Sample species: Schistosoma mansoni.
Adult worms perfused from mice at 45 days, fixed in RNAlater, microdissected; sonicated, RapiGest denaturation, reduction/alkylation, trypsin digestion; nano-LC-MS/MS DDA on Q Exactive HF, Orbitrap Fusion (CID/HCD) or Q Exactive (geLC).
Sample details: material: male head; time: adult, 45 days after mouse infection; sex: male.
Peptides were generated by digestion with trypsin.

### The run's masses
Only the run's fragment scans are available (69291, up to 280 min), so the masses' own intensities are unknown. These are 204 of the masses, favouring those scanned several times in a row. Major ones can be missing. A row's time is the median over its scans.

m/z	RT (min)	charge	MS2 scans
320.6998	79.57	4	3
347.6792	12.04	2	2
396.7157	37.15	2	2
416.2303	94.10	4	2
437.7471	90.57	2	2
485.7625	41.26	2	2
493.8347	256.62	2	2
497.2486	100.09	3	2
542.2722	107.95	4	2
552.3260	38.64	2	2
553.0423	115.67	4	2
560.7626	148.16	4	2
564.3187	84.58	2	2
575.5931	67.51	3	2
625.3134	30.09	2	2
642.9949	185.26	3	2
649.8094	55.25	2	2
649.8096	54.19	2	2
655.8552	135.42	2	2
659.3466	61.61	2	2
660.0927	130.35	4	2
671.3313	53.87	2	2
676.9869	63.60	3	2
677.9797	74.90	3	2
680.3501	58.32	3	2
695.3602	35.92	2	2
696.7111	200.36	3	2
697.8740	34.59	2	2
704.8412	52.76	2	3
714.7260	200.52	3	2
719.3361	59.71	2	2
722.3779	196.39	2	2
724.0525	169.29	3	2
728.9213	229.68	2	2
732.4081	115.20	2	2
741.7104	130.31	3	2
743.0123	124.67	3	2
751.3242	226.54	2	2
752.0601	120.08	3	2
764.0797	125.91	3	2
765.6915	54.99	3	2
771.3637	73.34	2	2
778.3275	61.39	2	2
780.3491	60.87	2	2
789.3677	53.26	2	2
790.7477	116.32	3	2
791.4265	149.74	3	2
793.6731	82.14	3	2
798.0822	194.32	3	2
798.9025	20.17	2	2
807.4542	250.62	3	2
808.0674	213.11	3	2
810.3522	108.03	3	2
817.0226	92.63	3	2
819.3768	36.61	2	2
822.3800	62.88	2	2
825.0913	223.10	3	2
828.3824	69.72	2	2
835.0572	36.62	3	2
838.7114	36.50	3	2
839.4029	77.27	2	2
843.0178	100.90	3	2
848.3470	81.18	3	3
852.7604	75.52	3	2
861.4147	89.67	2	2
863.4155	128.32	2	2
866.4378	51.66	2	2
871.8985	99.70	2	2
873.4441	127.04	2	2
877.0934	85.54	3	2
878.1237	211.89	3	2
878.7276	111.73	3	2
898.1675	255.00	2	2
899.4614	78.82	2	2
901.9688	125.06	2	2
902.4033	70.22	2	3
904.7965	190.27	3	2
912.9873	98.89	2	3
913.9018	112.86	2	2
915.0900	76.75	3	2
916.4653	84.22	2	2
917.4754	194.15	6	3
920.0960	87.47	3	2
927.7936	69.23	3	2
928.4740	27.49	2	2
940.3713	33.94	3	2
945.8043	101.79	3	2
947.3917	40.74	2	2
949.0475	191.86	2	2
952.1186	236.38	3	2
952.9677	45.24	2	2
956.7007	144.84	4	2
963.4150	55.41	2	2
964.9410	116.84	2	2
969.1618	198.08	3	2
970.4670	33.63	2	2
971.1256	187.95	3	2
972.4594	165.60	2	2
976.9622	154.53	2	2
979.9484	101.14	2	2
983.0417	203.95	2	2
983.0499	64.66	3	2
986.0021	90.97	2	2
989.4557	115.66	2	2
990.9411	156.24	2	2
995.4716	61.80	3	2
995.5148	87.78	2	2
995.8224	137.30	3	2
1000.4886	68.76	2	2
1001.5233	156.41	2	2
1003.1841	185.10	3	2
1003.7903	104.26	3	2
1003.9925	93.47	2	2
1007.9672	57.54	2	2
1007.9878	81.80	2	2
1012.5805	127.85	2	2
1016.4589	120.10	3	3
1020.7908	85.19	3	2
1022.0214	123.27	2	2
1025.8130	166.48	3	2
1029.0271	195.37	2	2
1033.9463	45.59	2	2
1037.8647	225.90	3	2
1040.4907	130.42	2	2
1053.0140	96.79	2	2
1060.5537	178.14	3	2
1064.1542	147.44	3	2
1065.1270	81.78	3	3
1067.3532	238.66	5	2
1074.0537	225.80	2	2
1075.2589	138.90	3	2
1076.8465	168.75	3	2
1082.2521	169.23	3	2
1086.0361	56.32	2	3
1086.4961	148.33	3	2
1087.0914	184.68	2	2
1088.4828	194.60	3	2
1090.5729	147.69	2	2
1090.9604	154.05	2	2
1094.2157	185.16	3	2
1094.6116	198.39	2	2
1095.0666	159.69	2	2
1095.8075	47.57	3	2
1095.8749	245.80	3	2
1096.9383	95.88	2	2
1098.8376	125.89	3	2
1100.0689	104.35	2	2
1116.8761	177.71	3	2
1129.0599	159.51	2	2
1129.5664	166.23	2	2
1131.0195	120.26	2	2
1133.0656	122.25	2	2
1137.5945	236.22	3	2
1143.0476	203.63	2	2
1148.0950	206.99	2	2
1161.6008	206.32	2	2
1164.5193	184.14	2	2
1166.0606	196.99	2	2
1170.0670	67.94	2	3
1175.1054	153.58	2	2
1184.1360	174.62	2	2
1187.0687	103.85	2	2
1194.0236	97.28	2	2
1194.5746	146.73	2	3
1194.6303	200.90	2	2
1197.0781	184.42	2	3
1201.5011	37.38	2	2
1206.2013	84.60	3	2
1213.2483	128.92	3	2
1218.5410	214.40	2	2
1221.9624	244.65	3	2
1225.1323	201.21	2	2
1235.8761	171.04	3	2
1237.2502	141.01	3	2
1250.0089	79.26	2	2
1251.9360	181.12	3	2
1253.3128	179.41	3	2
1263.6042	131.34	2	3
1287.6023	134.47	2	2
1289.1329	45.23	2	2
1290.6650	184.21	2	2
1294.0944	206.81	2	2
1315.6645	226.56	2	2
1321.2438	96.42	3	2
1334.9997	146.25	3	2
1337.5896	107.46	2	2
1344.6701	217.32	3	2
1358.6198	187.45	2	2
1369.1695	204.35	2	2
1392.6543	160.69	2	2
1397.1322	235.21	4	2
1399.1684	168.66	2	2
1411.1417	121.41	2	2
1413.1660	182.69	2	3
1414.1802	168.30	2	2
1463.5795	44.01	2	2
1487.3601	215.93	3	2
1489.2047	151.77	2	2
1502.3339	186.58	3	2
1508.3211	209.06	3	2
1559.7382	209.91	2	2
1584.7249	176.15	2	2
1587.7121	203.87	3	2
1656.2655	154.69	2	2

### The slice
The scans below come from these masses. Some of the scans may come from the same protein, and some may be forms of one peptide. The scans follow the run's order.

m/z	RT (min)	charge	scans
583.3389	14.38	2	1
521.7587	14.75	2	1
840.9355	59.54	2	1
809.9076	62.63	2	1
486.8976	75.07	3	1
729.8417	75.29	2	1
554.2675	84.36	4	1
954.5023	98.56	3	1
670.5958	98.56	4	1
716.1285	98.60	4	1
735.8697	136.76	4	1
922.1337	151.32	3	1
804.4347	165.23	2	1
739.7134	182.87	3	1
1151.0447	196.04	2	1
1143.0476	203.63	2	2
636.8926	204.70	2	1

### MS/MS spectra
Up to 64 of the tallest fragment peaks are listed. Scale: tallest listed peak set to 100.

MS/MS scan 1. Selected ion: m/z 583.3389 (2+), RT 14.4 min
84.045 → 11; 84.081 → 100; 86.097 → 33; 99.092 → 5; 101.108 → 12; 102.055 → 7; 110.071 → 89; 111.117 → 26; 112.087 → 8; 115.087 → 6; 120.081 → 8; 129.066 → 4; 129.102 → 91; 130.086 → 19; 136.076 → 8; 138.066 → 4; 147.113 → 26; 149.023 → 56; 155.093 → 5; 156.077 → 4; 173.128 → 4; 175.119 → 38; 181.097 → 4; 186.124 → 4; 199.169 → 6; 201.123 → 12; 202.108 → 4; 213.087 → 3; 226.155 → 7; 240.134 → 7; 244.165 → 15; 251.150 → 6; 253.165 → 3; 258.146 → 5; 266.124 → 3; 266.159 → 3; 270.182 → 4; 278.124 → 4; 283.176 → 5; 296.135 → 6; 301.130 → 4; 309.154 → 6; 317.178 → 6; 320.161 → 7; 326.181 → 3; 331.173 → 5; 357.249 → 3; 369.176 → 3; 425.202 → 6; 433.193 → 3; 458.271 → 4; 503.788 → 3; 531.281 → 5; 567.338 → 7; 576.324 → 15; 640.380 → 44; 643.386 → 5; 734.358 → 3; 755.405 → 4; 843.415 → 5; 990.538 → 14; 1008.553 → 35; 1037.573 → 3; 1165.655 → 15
Interpretation: KGPKDPTVPAR 75%
Fragment annotation: 84.08: imm. K-NH3, 101.11: a1, 112.09: imm. R-NH3, 175.12: y1, 186.12: b2, 283.18: b3, 326.18: y3-NH3, 640.38: y6, 755.41: y7, 1037.57: y10

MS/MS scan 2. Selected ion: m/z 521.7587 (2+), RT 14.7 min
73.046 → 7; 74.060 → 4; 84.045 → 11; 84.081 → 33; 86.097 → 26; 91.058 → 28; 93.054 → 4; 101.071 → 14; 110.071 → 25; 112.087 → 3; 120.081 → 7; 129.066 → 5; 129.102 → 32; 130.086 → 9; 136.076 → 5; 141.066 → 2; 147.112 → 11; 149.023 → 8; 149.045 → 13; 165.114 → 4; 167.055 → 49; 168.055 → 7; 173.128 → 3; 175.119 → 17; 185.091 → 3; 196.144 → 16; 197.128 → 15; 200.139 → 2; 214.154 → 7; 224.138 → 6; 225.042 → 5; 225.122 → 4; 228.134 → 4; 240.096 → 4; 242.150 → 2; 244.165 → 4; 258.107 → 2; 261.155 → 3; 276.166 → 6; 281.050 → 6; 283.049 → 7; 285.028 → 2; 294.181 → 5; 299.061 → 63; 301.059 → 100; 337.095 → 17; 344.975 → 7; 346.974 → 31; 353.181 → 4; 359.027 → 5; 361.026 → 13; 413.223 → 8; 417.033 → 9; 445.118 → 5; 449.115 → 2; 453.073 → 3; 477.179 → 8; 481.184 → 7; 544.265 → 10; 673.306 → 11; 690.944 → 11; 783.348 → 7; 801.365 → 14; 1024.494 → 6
Interpretation: QLQEMHTR 99%
Fragment annotation: 74.06: imm. T, 84.05: imm. E-H2O, 86.10: imm. L/I, 101.07: a1, 110.07: imm. H, 112.09: imm. R-NH3, 175.12: y1, 214.15: a2, 224.14: b2-H2O, 225.12: b2-NH3, 242.15: b2, 276.17: y2, 353.18: b3-NH3, 413.22: y3, 544.27: y4, 673.31: y5, 783.35: y6-H2O, 801.37: y6

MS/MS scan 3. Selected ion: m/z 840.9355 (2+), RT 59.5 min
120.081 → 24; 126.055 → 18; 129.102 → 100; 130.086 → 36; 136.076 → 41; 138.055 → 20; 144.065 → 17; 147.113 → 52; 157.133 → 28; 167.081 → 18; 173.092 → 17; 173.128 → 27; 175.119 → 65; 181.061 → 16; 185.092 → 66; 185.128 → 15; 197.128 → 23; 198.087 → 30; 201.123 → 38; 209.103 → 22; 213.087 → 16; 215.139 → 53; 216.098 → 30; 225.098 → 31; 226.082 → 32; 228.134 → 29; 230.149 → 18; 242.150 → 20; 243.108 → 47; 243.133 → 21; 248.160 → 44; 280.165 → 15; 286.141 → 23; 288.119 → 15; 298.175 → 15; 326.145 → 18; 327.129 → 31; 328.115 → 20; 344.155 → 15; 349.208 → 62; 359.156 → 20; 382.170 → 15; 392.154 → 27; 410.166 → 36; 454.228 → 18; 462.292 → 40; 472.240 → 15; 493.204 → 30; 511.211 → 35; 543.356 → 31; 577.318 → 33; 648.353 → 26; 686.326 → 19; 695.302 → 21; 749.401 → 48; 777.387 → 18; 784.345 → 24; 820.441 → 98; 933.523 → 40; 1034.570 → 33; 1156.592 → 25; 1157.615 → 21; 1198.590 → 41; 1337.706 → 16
Interpretation: QNTTTTTIATADITTK 99%
Fragment annotation: 129.10: y1-H2O, 130.09: y1-NH3, 147.11: y1, 225.10: b2-H2O, 226.08: b2-NH3, 230.15: y2-H2O, 243.11: b2, 248.16: y2, 288.12: TAD internal, 326.15: b3-H2O, 327.13: b3-NH3, 344.16: b3, 349.21: y3, 359.16: ATAD internal, 462.29: y4, 577.32: y5, 648.35: y6, 749.40: y7, 820.44: y8, 933.52: y9, 1034.57: y10, 1337.71: y13

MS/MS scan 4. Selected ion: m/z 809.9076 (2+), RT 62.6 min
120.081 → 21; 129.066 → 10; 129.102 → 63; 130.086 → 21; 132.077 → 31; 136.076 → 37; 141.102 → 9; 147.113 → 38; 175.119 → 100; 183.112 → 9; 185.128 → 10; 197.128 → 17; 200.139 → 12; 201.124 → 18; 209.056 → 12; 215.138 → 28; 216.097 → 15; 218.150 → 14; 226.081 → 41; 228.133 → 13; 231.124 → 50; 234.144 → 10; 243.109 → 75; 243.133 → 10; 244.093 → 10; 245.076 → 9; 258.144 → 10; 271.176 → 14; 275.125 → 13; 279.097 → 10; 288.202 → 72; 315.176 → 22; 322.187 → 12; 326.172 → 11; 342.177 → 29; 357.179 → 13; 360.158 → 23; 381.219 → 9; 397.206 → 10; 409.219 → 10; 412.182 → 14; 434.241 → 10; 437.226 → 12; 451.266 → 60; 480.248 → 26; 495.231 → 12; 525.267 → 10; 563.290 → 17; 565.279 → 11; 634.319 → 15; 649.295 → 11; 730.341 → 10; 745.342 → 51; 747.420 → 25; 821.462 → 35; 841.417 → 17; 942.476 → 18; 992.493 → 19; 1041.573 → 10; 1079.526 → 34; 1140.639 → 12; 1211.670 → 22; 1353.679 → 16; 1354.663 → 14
Interpretation: KHPGEQIVFSDFSK 90%
Fragment annotation: 120.08: imm. F, 129.10: y1-H2O, 130.09: y1-NH3, 147.11: y1, 234.14: y2, 381.22: y3, 730.34: y6, 942.48: y8, 1353.68: y12

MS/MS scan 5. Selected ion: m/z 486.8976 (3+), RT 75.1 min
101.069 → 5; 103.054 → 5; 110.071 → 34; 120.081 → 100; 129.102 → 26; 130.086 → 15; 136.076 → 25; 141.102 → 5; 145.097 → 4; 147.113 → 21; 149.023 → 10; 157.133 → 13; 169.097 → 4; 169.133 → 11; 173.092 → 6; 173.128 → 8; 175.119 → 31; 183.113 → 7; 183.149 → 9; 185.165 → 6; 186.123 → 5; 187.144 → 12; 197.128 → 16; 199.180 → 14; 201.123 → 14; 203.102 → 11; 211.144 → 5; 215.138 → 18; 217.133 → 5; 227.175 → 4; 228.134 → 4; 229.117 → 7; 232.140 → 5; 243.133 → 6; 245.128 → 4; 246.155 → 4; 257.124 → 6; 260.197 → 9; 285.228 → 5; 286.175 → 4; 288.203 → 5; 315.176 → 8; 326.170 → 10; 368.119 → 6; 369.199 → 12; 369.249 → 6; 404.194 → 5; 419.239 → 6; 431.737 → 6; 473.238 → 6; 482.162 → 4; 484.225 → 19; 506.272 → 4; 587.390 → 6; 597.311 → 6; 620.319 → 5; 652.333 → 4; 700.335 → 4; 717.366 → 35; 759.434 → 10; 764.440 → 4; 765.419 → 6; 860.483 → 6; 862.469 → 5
Interpretation: FNDDHIPNSPFR 90%
Fragment annotation: 110.07: imm. H, 120.08: imm. F, 175.12: y1, 245.13: y4-NH3++, 368.12: DDH internal, 419.24: y3, 482.16: NDDH internal, 506.27: y4, 620.32: y5, 700.34: y6-NH3, 717.37: y6

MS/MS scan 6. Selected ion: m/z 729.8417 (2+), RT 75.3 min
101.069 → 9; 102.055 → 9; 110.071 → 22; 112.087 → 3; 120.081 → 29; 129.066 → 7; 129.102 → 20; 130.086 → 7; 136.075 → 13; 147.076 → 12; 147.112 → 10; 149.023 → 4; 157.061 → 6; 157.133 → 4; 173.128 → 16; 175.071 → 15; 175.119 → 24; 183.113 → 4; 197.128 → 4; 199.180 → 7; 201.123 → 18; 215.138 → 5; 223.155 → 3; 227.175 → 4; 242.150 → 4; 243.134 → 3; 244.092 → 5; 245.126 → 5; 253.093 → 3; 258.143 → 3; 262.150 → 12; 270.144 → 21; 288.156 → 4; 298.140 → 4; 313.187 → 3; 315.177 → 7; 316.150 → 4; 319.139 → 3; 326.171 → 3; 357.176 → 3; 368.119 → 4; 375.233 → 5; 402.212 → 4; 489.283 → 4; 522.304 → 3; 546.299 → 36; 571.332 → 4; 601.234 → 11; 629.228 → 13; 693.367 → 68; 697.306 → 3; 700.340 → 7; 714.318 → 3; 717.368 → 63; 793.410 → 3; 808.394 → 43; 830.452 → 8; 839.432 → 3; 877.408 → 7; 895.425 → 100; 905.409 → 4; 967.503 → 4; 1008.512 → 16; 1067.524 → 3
Interpretation: FNDDHIPNSPFR 90%
Fragment annotation: 110.07: imm. H, 112.09: imm. R-NH3, 120.08: imm. F, 175.12: y1, 368.12: DDH internal, 402.21: y3-NH3, 601.23: a5, 629.23: b5, 700.34: y6-NH3, 717.37: y6, 830.45: y7, 967.50: y8

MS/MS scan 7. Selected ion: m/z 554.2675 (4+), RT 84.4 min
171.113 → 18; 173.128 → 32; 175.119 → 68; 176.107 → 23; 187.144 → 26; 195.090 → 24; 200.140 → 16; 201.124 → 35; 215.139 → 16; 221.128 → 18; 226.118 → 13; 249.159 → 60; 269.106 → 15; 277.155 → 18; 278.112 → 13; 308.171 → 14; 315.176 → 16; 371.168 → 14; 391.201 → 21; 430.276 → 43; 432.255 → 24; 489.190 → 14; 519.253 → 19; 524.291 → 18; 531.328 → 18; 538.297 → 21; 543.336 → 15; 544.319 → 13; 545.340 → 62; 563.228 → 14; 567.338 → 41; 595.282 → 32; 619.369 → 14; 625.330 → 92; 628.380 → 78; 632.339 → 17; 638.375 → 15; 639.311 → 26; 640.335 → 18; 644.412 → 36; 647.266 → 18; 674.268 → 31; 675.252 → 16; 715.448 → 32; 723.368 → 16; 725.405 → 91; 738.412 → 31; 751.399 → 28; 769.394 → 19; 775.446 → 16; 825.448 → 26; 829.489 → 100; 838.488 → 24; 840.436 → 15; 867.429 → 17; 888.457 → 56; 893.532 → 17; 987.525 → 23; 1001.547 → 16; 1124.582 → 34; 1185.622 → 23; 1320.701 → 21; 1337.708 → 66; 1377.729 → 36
Interpretation: FM[Oxidation]ENHIPGSPFTAHIAGESR 90%
Fragment annotation: 175.12: y1, 391.20: y3, 519.25: y5, 632.34: y6, 647.27: a5, 675.25: b5, 751.40: y7-H2O, 769.39: y7, 840.44: y8, 1185.62: y11
Likely interfering peptide: HGITADKIETM[Oxidation]YLSAHAAIR, 4+, precursor 554.29. Ions: 195.09: b2, 308.17: b3, 430.28: y4, 567.34: y5, 595.28: b6, 638.38: y6, 725.41: y7, 838.49: y8

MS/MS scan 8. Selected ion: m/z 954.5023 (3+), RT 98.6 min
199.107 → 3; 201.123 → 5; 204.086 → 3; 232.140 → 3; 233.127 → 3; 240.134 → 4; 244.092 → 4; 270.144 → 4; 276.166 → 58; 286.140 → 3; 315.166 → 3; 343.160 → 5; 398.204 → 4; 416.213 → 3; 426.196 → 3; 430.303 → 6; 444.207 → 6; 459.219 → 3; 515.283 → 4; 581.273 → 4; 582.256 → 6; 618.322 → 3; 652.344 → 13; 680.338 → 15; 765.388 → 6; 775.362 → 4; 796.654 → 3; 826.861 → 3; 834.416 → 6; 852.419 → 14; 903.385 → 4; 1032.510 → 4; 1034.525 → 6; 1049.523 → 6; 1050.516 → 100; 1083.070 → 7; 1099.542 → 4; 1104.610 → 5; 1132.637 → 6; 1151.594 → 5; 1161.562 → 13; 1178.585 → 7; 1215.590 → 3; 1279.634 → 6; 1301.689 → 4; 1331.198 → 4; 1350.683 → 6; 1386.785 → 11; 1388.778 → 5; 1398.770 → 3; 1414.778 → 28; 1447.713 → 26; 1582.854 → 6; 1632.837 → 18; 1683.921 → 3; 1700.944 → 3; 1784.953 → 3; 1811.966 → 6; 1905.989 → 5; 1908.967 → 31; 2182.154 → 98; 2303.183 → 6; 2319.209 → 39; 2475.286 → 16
Interpretation: VTGEGVHPTRPLGLPATQPTSFQVDTR 99%
Fragment annotation: 199.11: PT internal, 201.12: b2, 240.13: b3-H2O, 244.09: GEG internal, 270.14: PAT internal, 276.17: y2, 286.14: EGV internal, 343.16: QVD internal, 398.20: PATQ internal, 416.21: a5, 426.20: b5-H2O, 444.21: b5, 581.27: y10-NH3++, 618.32: y5, 652.34: a7, 680.34: b7, 765.39: y6, 834.42: y7-H2O, 852.42: y7, 1032.51: y9-H2O, 1034.53: b10, 1050.52: y9, 1083.07: y20-NH3++, 1151.59: y21-NH3++, 1161.56: y10-NH3, 1178.59: y10, 1279.63: y11, 1301.69: b13, 1331.20: y25++, 1350.68: y12, 1386.79: a14, 1414.78: b14, 1447.71: y13, 1582.85: b16, 1683.92: b17, 1811.97: b18, 2182.15: y20, 2319.21: y21, 2475.29: y23

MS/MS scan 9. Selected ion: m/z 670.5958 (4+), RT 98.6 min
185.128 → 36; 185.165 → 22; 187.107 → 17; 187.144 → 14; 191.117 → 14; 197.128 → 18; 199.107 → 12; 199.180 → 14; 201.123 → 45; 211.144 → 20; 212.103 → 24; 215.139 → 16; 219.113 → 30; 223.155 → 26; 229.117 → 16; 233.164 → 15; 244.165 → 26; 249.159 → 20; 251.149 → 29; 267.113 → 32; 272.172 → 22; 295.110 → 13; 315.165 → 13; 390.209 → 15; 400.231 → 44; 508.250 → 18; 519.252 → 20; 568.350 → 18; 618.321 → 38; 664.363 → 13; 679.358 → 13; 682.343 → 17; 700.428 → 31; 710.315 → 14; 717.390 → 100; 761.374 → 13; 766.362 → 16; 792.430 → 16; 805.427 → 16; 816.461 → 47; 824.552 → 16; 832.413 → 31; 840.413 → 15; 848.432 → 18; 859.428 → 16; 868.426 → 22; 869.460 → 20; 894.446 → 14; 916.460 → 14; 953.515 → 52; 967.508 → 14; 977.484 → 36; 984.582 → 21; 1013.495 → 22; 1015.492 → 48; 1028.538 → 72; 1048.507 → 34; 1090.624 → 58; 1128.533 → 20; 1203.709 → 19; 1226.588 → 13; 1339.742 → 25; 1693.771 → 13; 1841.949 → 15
Interpretation: AIVTGDAVHETITTDTTHVVVETGGR 90%
Fragment annotation: 185.13: b2, 390.21: y4, 519.25: y5, 618.32: y6, 717.39: y7, 816.46: y8, 832.41: y24+++, 953.52: y9

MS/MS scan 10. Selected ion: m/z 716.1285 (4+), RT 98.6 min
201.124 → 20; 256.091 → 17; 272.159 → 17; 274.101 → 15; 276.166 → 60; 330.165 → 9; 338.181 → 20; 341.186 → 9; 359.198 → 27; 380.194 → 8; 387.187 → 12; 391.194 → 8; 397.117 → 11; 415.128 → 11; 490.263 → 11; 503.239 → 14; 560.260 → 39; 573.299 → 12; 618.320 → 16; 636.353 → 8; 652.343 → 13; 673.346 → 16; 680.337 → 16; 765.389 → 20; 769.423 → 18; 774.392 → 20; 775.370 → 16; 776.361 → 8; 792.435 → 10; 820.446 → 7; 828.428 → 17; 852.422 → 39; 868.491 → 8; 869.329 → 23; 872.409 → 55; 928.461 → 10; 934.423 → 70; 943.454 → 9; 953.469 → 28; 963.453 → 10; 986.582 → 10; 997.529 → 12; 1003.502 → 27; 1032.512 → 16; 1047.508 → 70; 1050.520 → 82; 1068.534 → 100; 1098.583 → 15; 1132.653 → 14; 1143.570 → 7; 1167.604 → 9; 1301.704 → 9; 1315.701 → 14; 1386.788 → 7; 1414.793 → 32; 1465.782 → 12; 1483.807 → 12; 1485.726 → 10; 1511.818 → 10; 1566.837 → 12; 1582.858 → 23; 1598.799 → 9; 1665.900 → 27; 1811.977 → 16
The same neutral mass as scan 8, in a different charge state and at about the same time. The peaks in common include scan 8's b14, b16, b18, y2, y5, y6, y7 and y9.
Interpretation: VTGEGVHPTRPLGLPATQPTSFQVDTR 99%
Fragment annotation: 201.12: b2, 276.17: y2, 380.19: b8-H2O++, 387.19: b4, 391.19: y3, 490.26: y4, 618.32: y5, 652.34: a7, 680.34: b7, 765.39: y6, 852.42: y7, 953.47: y8, 1032.51: y9-H2O, 1050.52: y9, 1301.70: b13, 1386.79: a14, 1414.79: b14, 1511.82: b15, 1582.86: b16, 1665.90: b17-H2O, 1811.98: b18

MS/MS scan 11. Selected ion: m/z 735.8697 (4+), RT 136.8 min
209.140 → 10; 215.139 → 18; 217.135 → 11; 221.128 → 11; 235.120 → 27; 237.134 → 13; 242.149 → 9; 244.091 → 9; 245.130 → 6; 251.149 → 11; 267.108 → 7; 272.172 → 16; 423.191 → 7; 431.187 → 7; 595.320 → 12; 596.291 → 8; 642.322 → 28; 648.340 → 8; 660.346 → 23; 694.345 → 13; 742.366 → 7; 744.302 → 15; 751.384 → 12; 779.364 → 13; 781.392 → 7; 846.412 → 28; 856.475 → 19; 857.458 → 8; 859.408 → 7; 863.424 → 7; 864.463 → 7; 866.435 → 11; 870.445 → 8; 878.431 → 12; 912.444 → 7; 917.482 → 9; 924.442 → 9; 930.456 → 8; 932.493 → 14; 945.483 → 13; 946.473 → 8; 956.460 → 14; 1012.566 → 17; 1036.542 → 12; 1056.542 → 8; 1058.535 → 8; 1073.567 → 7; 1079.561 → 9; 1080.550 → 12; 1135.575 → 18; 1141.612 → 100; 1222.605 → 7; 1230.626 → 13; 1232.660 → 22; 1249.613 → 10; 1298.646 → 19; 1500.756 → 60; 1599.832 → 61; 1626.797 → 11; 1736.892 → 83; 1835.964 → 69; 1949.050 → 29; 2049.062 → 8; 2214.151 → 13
Interpretation: FTPHEN[Deamidated]GAHLVHVLMDERPVPGSPFR 65%
Fragment annotation: 209.14: VH-CO internal, 221.13: a2, 235.12: PH internal, 237.13: VH internal, 244.09: N[Deamidated]GA internal, 245.13: y4-NH3++, 251.15: HL internal, 267.11: HE internal, 660.35: y6, 694.35: y12++, 742.37: y13-NH3++, 856.48: y8, 1012.57: y9, 1141.61: y10, 1500.76: y13, 1599.83: y14, 1736.89: y15, 1835.96: y16, 1949.05: y17, 2214.15: y20

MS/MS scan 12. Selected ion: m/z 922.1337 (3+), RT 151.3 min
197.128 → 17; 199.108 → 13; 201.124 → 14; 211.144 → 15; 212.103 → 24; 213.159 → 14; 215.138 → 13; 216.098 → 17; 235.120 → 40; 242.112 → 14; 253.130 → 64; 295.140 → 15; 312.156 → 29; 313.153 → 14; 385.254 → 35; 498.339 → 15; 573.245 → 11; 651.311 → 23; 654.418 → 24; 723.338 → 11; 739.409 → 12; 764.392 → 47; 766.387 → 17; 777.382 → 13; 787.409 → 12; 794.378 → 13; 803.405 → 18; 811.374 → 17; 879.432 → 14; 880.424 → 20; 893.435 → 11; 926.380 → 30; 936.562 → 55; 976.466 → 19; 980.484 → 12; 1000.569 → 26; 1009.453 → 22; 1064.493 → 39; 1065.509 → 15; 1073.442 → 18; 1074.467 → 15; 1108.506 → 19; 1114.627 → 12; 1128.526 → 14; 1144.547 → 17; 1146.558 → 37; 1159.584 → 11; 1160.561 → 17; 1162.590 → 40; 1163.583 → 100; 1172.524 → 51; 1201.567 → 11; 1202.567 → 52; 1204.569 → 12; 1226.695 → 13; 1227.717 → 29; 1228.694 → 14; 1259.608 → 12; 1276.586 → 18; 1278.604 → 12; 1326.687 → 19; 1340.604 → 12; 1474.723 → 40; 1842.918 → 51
Interpretation: no reliable match

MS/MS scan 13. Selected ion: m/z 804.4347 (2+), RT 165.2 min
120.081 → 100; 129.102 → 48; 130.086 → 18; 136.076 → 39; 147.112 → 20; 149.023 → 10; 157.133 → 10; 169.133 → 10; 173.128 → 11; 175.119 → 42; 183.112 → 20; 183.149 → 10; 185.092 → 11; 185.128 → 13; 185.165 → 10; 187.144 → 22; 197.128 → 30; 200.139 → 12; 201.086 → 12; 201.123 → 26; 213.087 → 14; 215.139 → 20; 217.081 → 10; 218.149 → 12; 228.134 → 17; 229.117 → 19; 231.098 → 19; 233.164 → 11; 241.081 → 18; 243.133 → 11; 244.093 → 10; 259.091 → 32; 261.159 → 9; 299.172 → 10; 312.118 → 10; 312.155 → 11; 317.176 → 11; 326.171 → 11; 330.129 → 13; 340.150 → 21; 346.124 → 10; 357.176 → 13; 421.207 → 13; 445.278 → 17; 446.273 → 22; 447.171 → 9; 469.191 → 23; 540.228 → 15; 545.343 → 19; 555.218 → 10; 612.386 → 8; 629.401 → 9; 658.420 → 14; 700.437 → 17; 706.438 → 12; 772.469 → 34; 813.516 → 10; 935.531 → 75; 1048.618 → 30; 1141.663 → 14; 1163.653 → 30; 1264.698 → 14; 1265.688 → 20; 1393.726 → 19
Interpretation: ITETDIYNLVATVR 99%
Fragment annotation: 136.08: imm. Y, 175.12: y1, 187.14: a2, 197.13: b2-H2O, 215.14: b2, 326.17: b3-H2O, 346.12: ETD internal, 446.27: y4, 447.17: TETD internal, 545.34: y5, 658.42: y6, 772.47: y7, 935.53: y8, 1048.62: y9, 1163.65: y10, 1264.70: y11, 1393.73: y12

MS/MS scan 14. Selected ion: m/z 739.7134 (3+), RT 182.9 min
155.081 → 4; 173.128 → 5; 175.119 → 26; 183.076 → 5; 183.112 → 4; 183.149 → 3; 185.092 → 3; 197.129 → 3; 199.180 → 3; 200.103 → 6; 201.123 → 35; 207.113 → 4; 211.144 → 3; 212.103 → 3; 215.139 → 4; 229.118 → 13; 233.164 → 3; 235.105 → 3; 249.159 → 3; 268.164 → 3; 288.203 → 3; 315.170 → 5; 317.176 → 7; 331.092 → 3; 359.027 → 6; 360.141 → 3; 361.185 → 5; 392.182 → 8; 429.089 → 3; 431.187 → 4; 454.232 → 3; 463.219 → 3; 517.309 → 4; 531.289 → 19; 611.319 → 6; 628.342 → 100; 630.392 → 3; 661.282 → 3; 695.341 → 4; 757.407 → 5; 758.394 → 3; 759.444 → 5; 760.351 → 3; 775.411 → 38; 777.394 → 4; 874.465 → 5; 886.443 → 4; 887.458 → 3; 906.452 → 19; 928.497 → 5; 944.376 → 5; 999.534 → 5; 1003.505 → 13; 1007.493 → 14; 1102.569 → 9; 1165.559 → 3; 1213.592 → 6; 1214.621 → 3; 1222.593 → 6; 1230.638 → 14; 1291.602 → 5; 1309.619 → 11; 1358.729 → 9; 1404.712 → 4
Interpretation: AQWTEELKQVEDEIQTLR via the M+1 peak 99%
Fragment annotation: 175.12: y1, 183.08: b2-NH3, 200.10: b2, 288.20: y2, 360.14: TEE internal, 517.31: y4, 630.39: y5, 874.47: y7, 1003.51: y8, 1102.57: y9, 1230.64: y10, 1358.73: y11

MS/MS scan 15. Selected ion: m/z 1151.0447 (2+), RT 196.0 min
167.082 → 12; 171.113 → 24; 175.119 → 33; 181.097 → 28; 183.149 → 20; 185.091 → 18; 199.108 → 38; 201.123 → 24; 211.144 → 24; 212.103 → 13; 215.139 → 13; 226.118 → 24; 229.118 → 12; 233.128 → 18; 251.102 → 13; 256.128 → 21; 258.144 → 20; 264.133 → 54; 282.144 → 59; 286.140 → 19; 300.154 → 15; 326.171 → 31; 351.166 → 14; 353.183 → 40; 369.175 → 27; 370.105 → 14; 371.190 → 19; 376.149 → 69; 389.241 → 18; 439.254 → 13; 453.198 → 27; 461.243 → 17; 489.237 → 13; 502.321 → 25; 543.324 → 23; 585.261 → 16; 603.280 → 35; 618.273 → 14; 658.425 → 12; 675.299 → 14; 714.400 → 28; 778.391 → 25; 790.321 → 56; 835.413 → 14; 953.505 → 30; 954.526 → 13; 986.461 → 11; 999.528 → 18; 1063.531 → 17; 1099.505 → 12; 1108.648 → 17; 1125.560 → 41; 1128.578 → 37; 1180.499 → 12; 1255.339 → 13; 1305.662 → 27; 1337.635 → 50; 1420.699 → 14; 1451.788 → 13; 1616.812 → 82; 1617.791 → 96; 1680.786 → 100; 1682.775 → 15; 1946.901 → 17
Interpretation: YSPTTAPYDIEGDIM[Oxidation]ELLEK 90%
Fragment annotation: 251.10: b2, 258.14: y2-H2O, 389.24: y3, 502.32: y4, 603.28: b6-H2O, 714.40: y6-CH4SO, 778.39: y6, 999.53: y9-CH4SO, 1063.53: y9, 1128.58: y10-CH4SO, 1305.66: y11, 1420.70: y12, 1680.79: y14

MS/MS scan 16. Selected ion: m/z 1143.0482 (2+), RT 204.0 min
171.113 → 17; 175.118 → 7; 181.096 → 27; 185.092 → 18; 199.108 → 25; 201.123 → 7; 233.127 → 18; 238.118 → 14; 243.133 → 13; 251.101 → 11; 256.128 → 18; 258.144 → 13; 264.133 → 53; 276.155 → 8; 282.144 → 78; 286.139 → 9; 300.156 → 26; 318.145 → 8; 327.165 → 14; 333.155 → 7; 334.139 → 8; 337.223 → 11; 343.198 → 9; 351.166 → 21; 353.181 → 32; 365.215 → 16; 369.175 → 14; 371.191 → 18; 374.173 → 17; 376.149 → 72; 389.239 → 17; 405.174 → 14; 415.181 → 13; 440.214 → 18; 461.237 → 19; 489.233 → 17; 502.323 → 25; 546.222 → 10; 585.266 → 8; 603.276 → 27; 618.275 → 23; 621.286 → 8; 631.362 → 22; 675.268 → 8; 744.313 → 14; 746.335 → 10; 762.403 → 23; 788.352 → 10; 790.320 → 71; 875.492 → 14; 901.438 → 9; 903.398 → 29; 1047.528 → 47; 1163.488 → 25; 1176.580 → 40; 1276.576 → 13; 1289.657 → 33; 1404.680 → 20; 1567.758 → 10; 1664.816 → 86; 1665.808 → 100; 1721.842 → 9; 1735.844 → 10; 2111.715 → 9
Relative to scan 15, the neutral mass is about 15.99 Da lighter. Recurring here: scan 15's b2, y3 and y4. Moved by the same mass: that scan's y6 to 762.40, y9 to 1047.53, y11 to 1289.66, y12 to 1404.68, y14 to 1664.82.
Interpretation: YSPTTAPYDIEGDIMELLEK 99%
Fragment annotation: 251.10: b2, 258.14: y2-H2O, 276.16: y2, 282.14: PTT-H2O internal, 286.14: SPT internal, 300.16: PTT internal, 371.19: PTTA internal, 374.17: IME internal, 376.15: PYD internal, 389.24: y3, 415.18: DIEG internal, 489.23: PYDI internal, 502.32: y4, 603.28: b6-H2O, 618.28: PYDIE internal, 621.29: b6, 631.36: y5, 762.40: y6, 875.49: y7, 1047.53: y9, 1176.58: y10, 1289.66: y11, 1404.68: y12, 1567.76: y13, 1664.82: y14, 1665.81: y14 M+1, 1735.84: y15

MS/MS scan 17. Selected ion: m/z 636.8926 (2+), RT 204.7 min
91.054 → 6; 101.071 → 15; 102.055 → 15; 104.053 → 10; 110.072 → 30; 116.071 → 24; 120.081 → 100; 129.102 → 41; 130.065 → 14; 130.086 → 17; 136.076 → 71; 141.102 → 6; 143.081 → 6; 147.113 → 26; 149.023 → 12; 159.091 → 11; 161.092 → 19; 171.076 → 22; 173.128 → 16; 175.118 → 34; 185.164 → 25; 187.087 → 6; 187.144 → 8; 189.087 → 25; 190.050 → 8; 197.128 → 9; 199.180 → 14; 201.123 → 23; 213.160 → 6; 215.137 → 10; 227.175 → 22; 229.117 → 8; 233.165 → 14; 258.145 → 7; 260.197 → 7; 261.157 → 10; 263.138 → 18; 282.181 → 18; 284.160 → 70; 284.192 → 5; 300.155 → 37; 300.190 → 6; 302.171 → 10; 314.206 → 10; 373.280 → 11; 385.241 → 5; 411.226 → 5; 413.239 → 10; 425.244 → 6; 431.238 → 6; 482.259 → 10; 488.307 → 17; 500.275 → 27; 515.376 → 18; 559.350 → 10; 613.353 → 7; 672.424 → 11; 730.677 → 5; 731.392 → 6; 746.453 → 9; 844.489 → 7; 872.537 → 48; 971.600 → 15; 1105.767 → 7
Interpretation: STIVSLLADLLK 99%
Fragment annotation: 129.10: y1-H2O, 130.09: y1-NH3, 147.11: y1, 161.09: a2, 171.08: b2-H2O, 189.09: b2, 260.20: y2, 282.18: IVS-H2O internal, 284.16: b3-H2O, 300.16: LAD internal, 300.19: IVS internal, 302.17: b3, 314.21: TIV internal, 373.28: y3, 413.24: LLAD internal, 488.31: y4, 559.35: y5, 672.42: y6, 872.54: y8

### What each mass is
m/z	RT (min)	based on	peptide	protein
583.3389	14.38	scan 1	KGPKDPTVPAR (uncertain)	hmgb2, if the peptide is right
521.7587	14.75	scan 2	QLQEMHTR	GPX1
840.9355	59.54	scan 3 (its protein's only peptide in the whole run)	QNTTTTTIATADITTK	Tumor protein d52, putative (G4M0I5) (rests on one peptide)
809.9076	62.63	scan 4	KHPGEQIVFSDFSK	hmgb2
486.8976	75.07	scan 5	FNDDHIPNSPFR	Filamin (A0A3Q0KB95)
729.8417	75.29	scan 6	FNDDHIPNSPFR	Filamin (A0A3Q0KB95)
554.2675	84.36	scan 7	FM[Oxidation]ENHIPGSPFTAHIAGESR	Filamin (A0A3Q0KB95)
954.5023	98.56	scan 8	VTGEGVHPTRPLGLPATQPTSFQVDTR	Filamin (A0A3Q0KB95)
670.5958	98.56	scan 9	AIVTGDAVHETITTDTTHVVVETGGR	Filamin (A0A3Q0KB95)
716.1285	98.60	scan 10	VTGEGVHPTRPLGLPATQPTSFQVDTR	Filamin (A0A3Q0KB95)
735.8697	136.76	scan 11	FTPHEN[Deamidated]GAHLVHVLMDERPVPGSPFR (uncertain)	Filamin (A0A3Q0KB95), if the peptide is right
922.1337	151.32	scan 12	unknown	-
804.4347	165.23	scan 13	ITETDIYNLVATVR	Filamin (A0A3Q0KB95)
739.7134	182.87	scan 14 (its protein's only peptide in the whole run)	AQWTEELKQVEDEIQTLR via the M+1 peak	Tumor protein d52, putative (G4M0I5) (rests on one peptide)
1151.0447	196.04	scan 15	YSPTTAPYDIEGDIM[Oxidation]ELLEK	GPX1
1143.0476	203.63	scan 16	YSPTTAPYDIEGDIMELLEK	GPX1
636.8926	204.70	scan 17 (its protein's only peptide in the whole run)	STIVSLLADLLK	Protein KTI12 homolog (G4VB51) (rests on one peptide)

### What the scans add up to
- Scans 2, 15 and 16: 2 peptides of Glutathione peroxidase (GPX1, Q00277). These scans cover residues 52-59 and 149-168 of its 169 residues.
- Scans 3 and 14: 2 peptides of Tumor protein d52, putative (G4M0I5). These scans cover residues 41-58 and 168-183 of its 251 residues.
- Scans 5, 6, 7, 8, 9, 10 and 13: 5 peptides of Filamin (A0A3Q0KB95). These scans cover residues 1406-1432, 1775-1794, 1811-1824, 2149-2160 and 2354-2379 of its 2483 residues. Scan 11 may belong here too.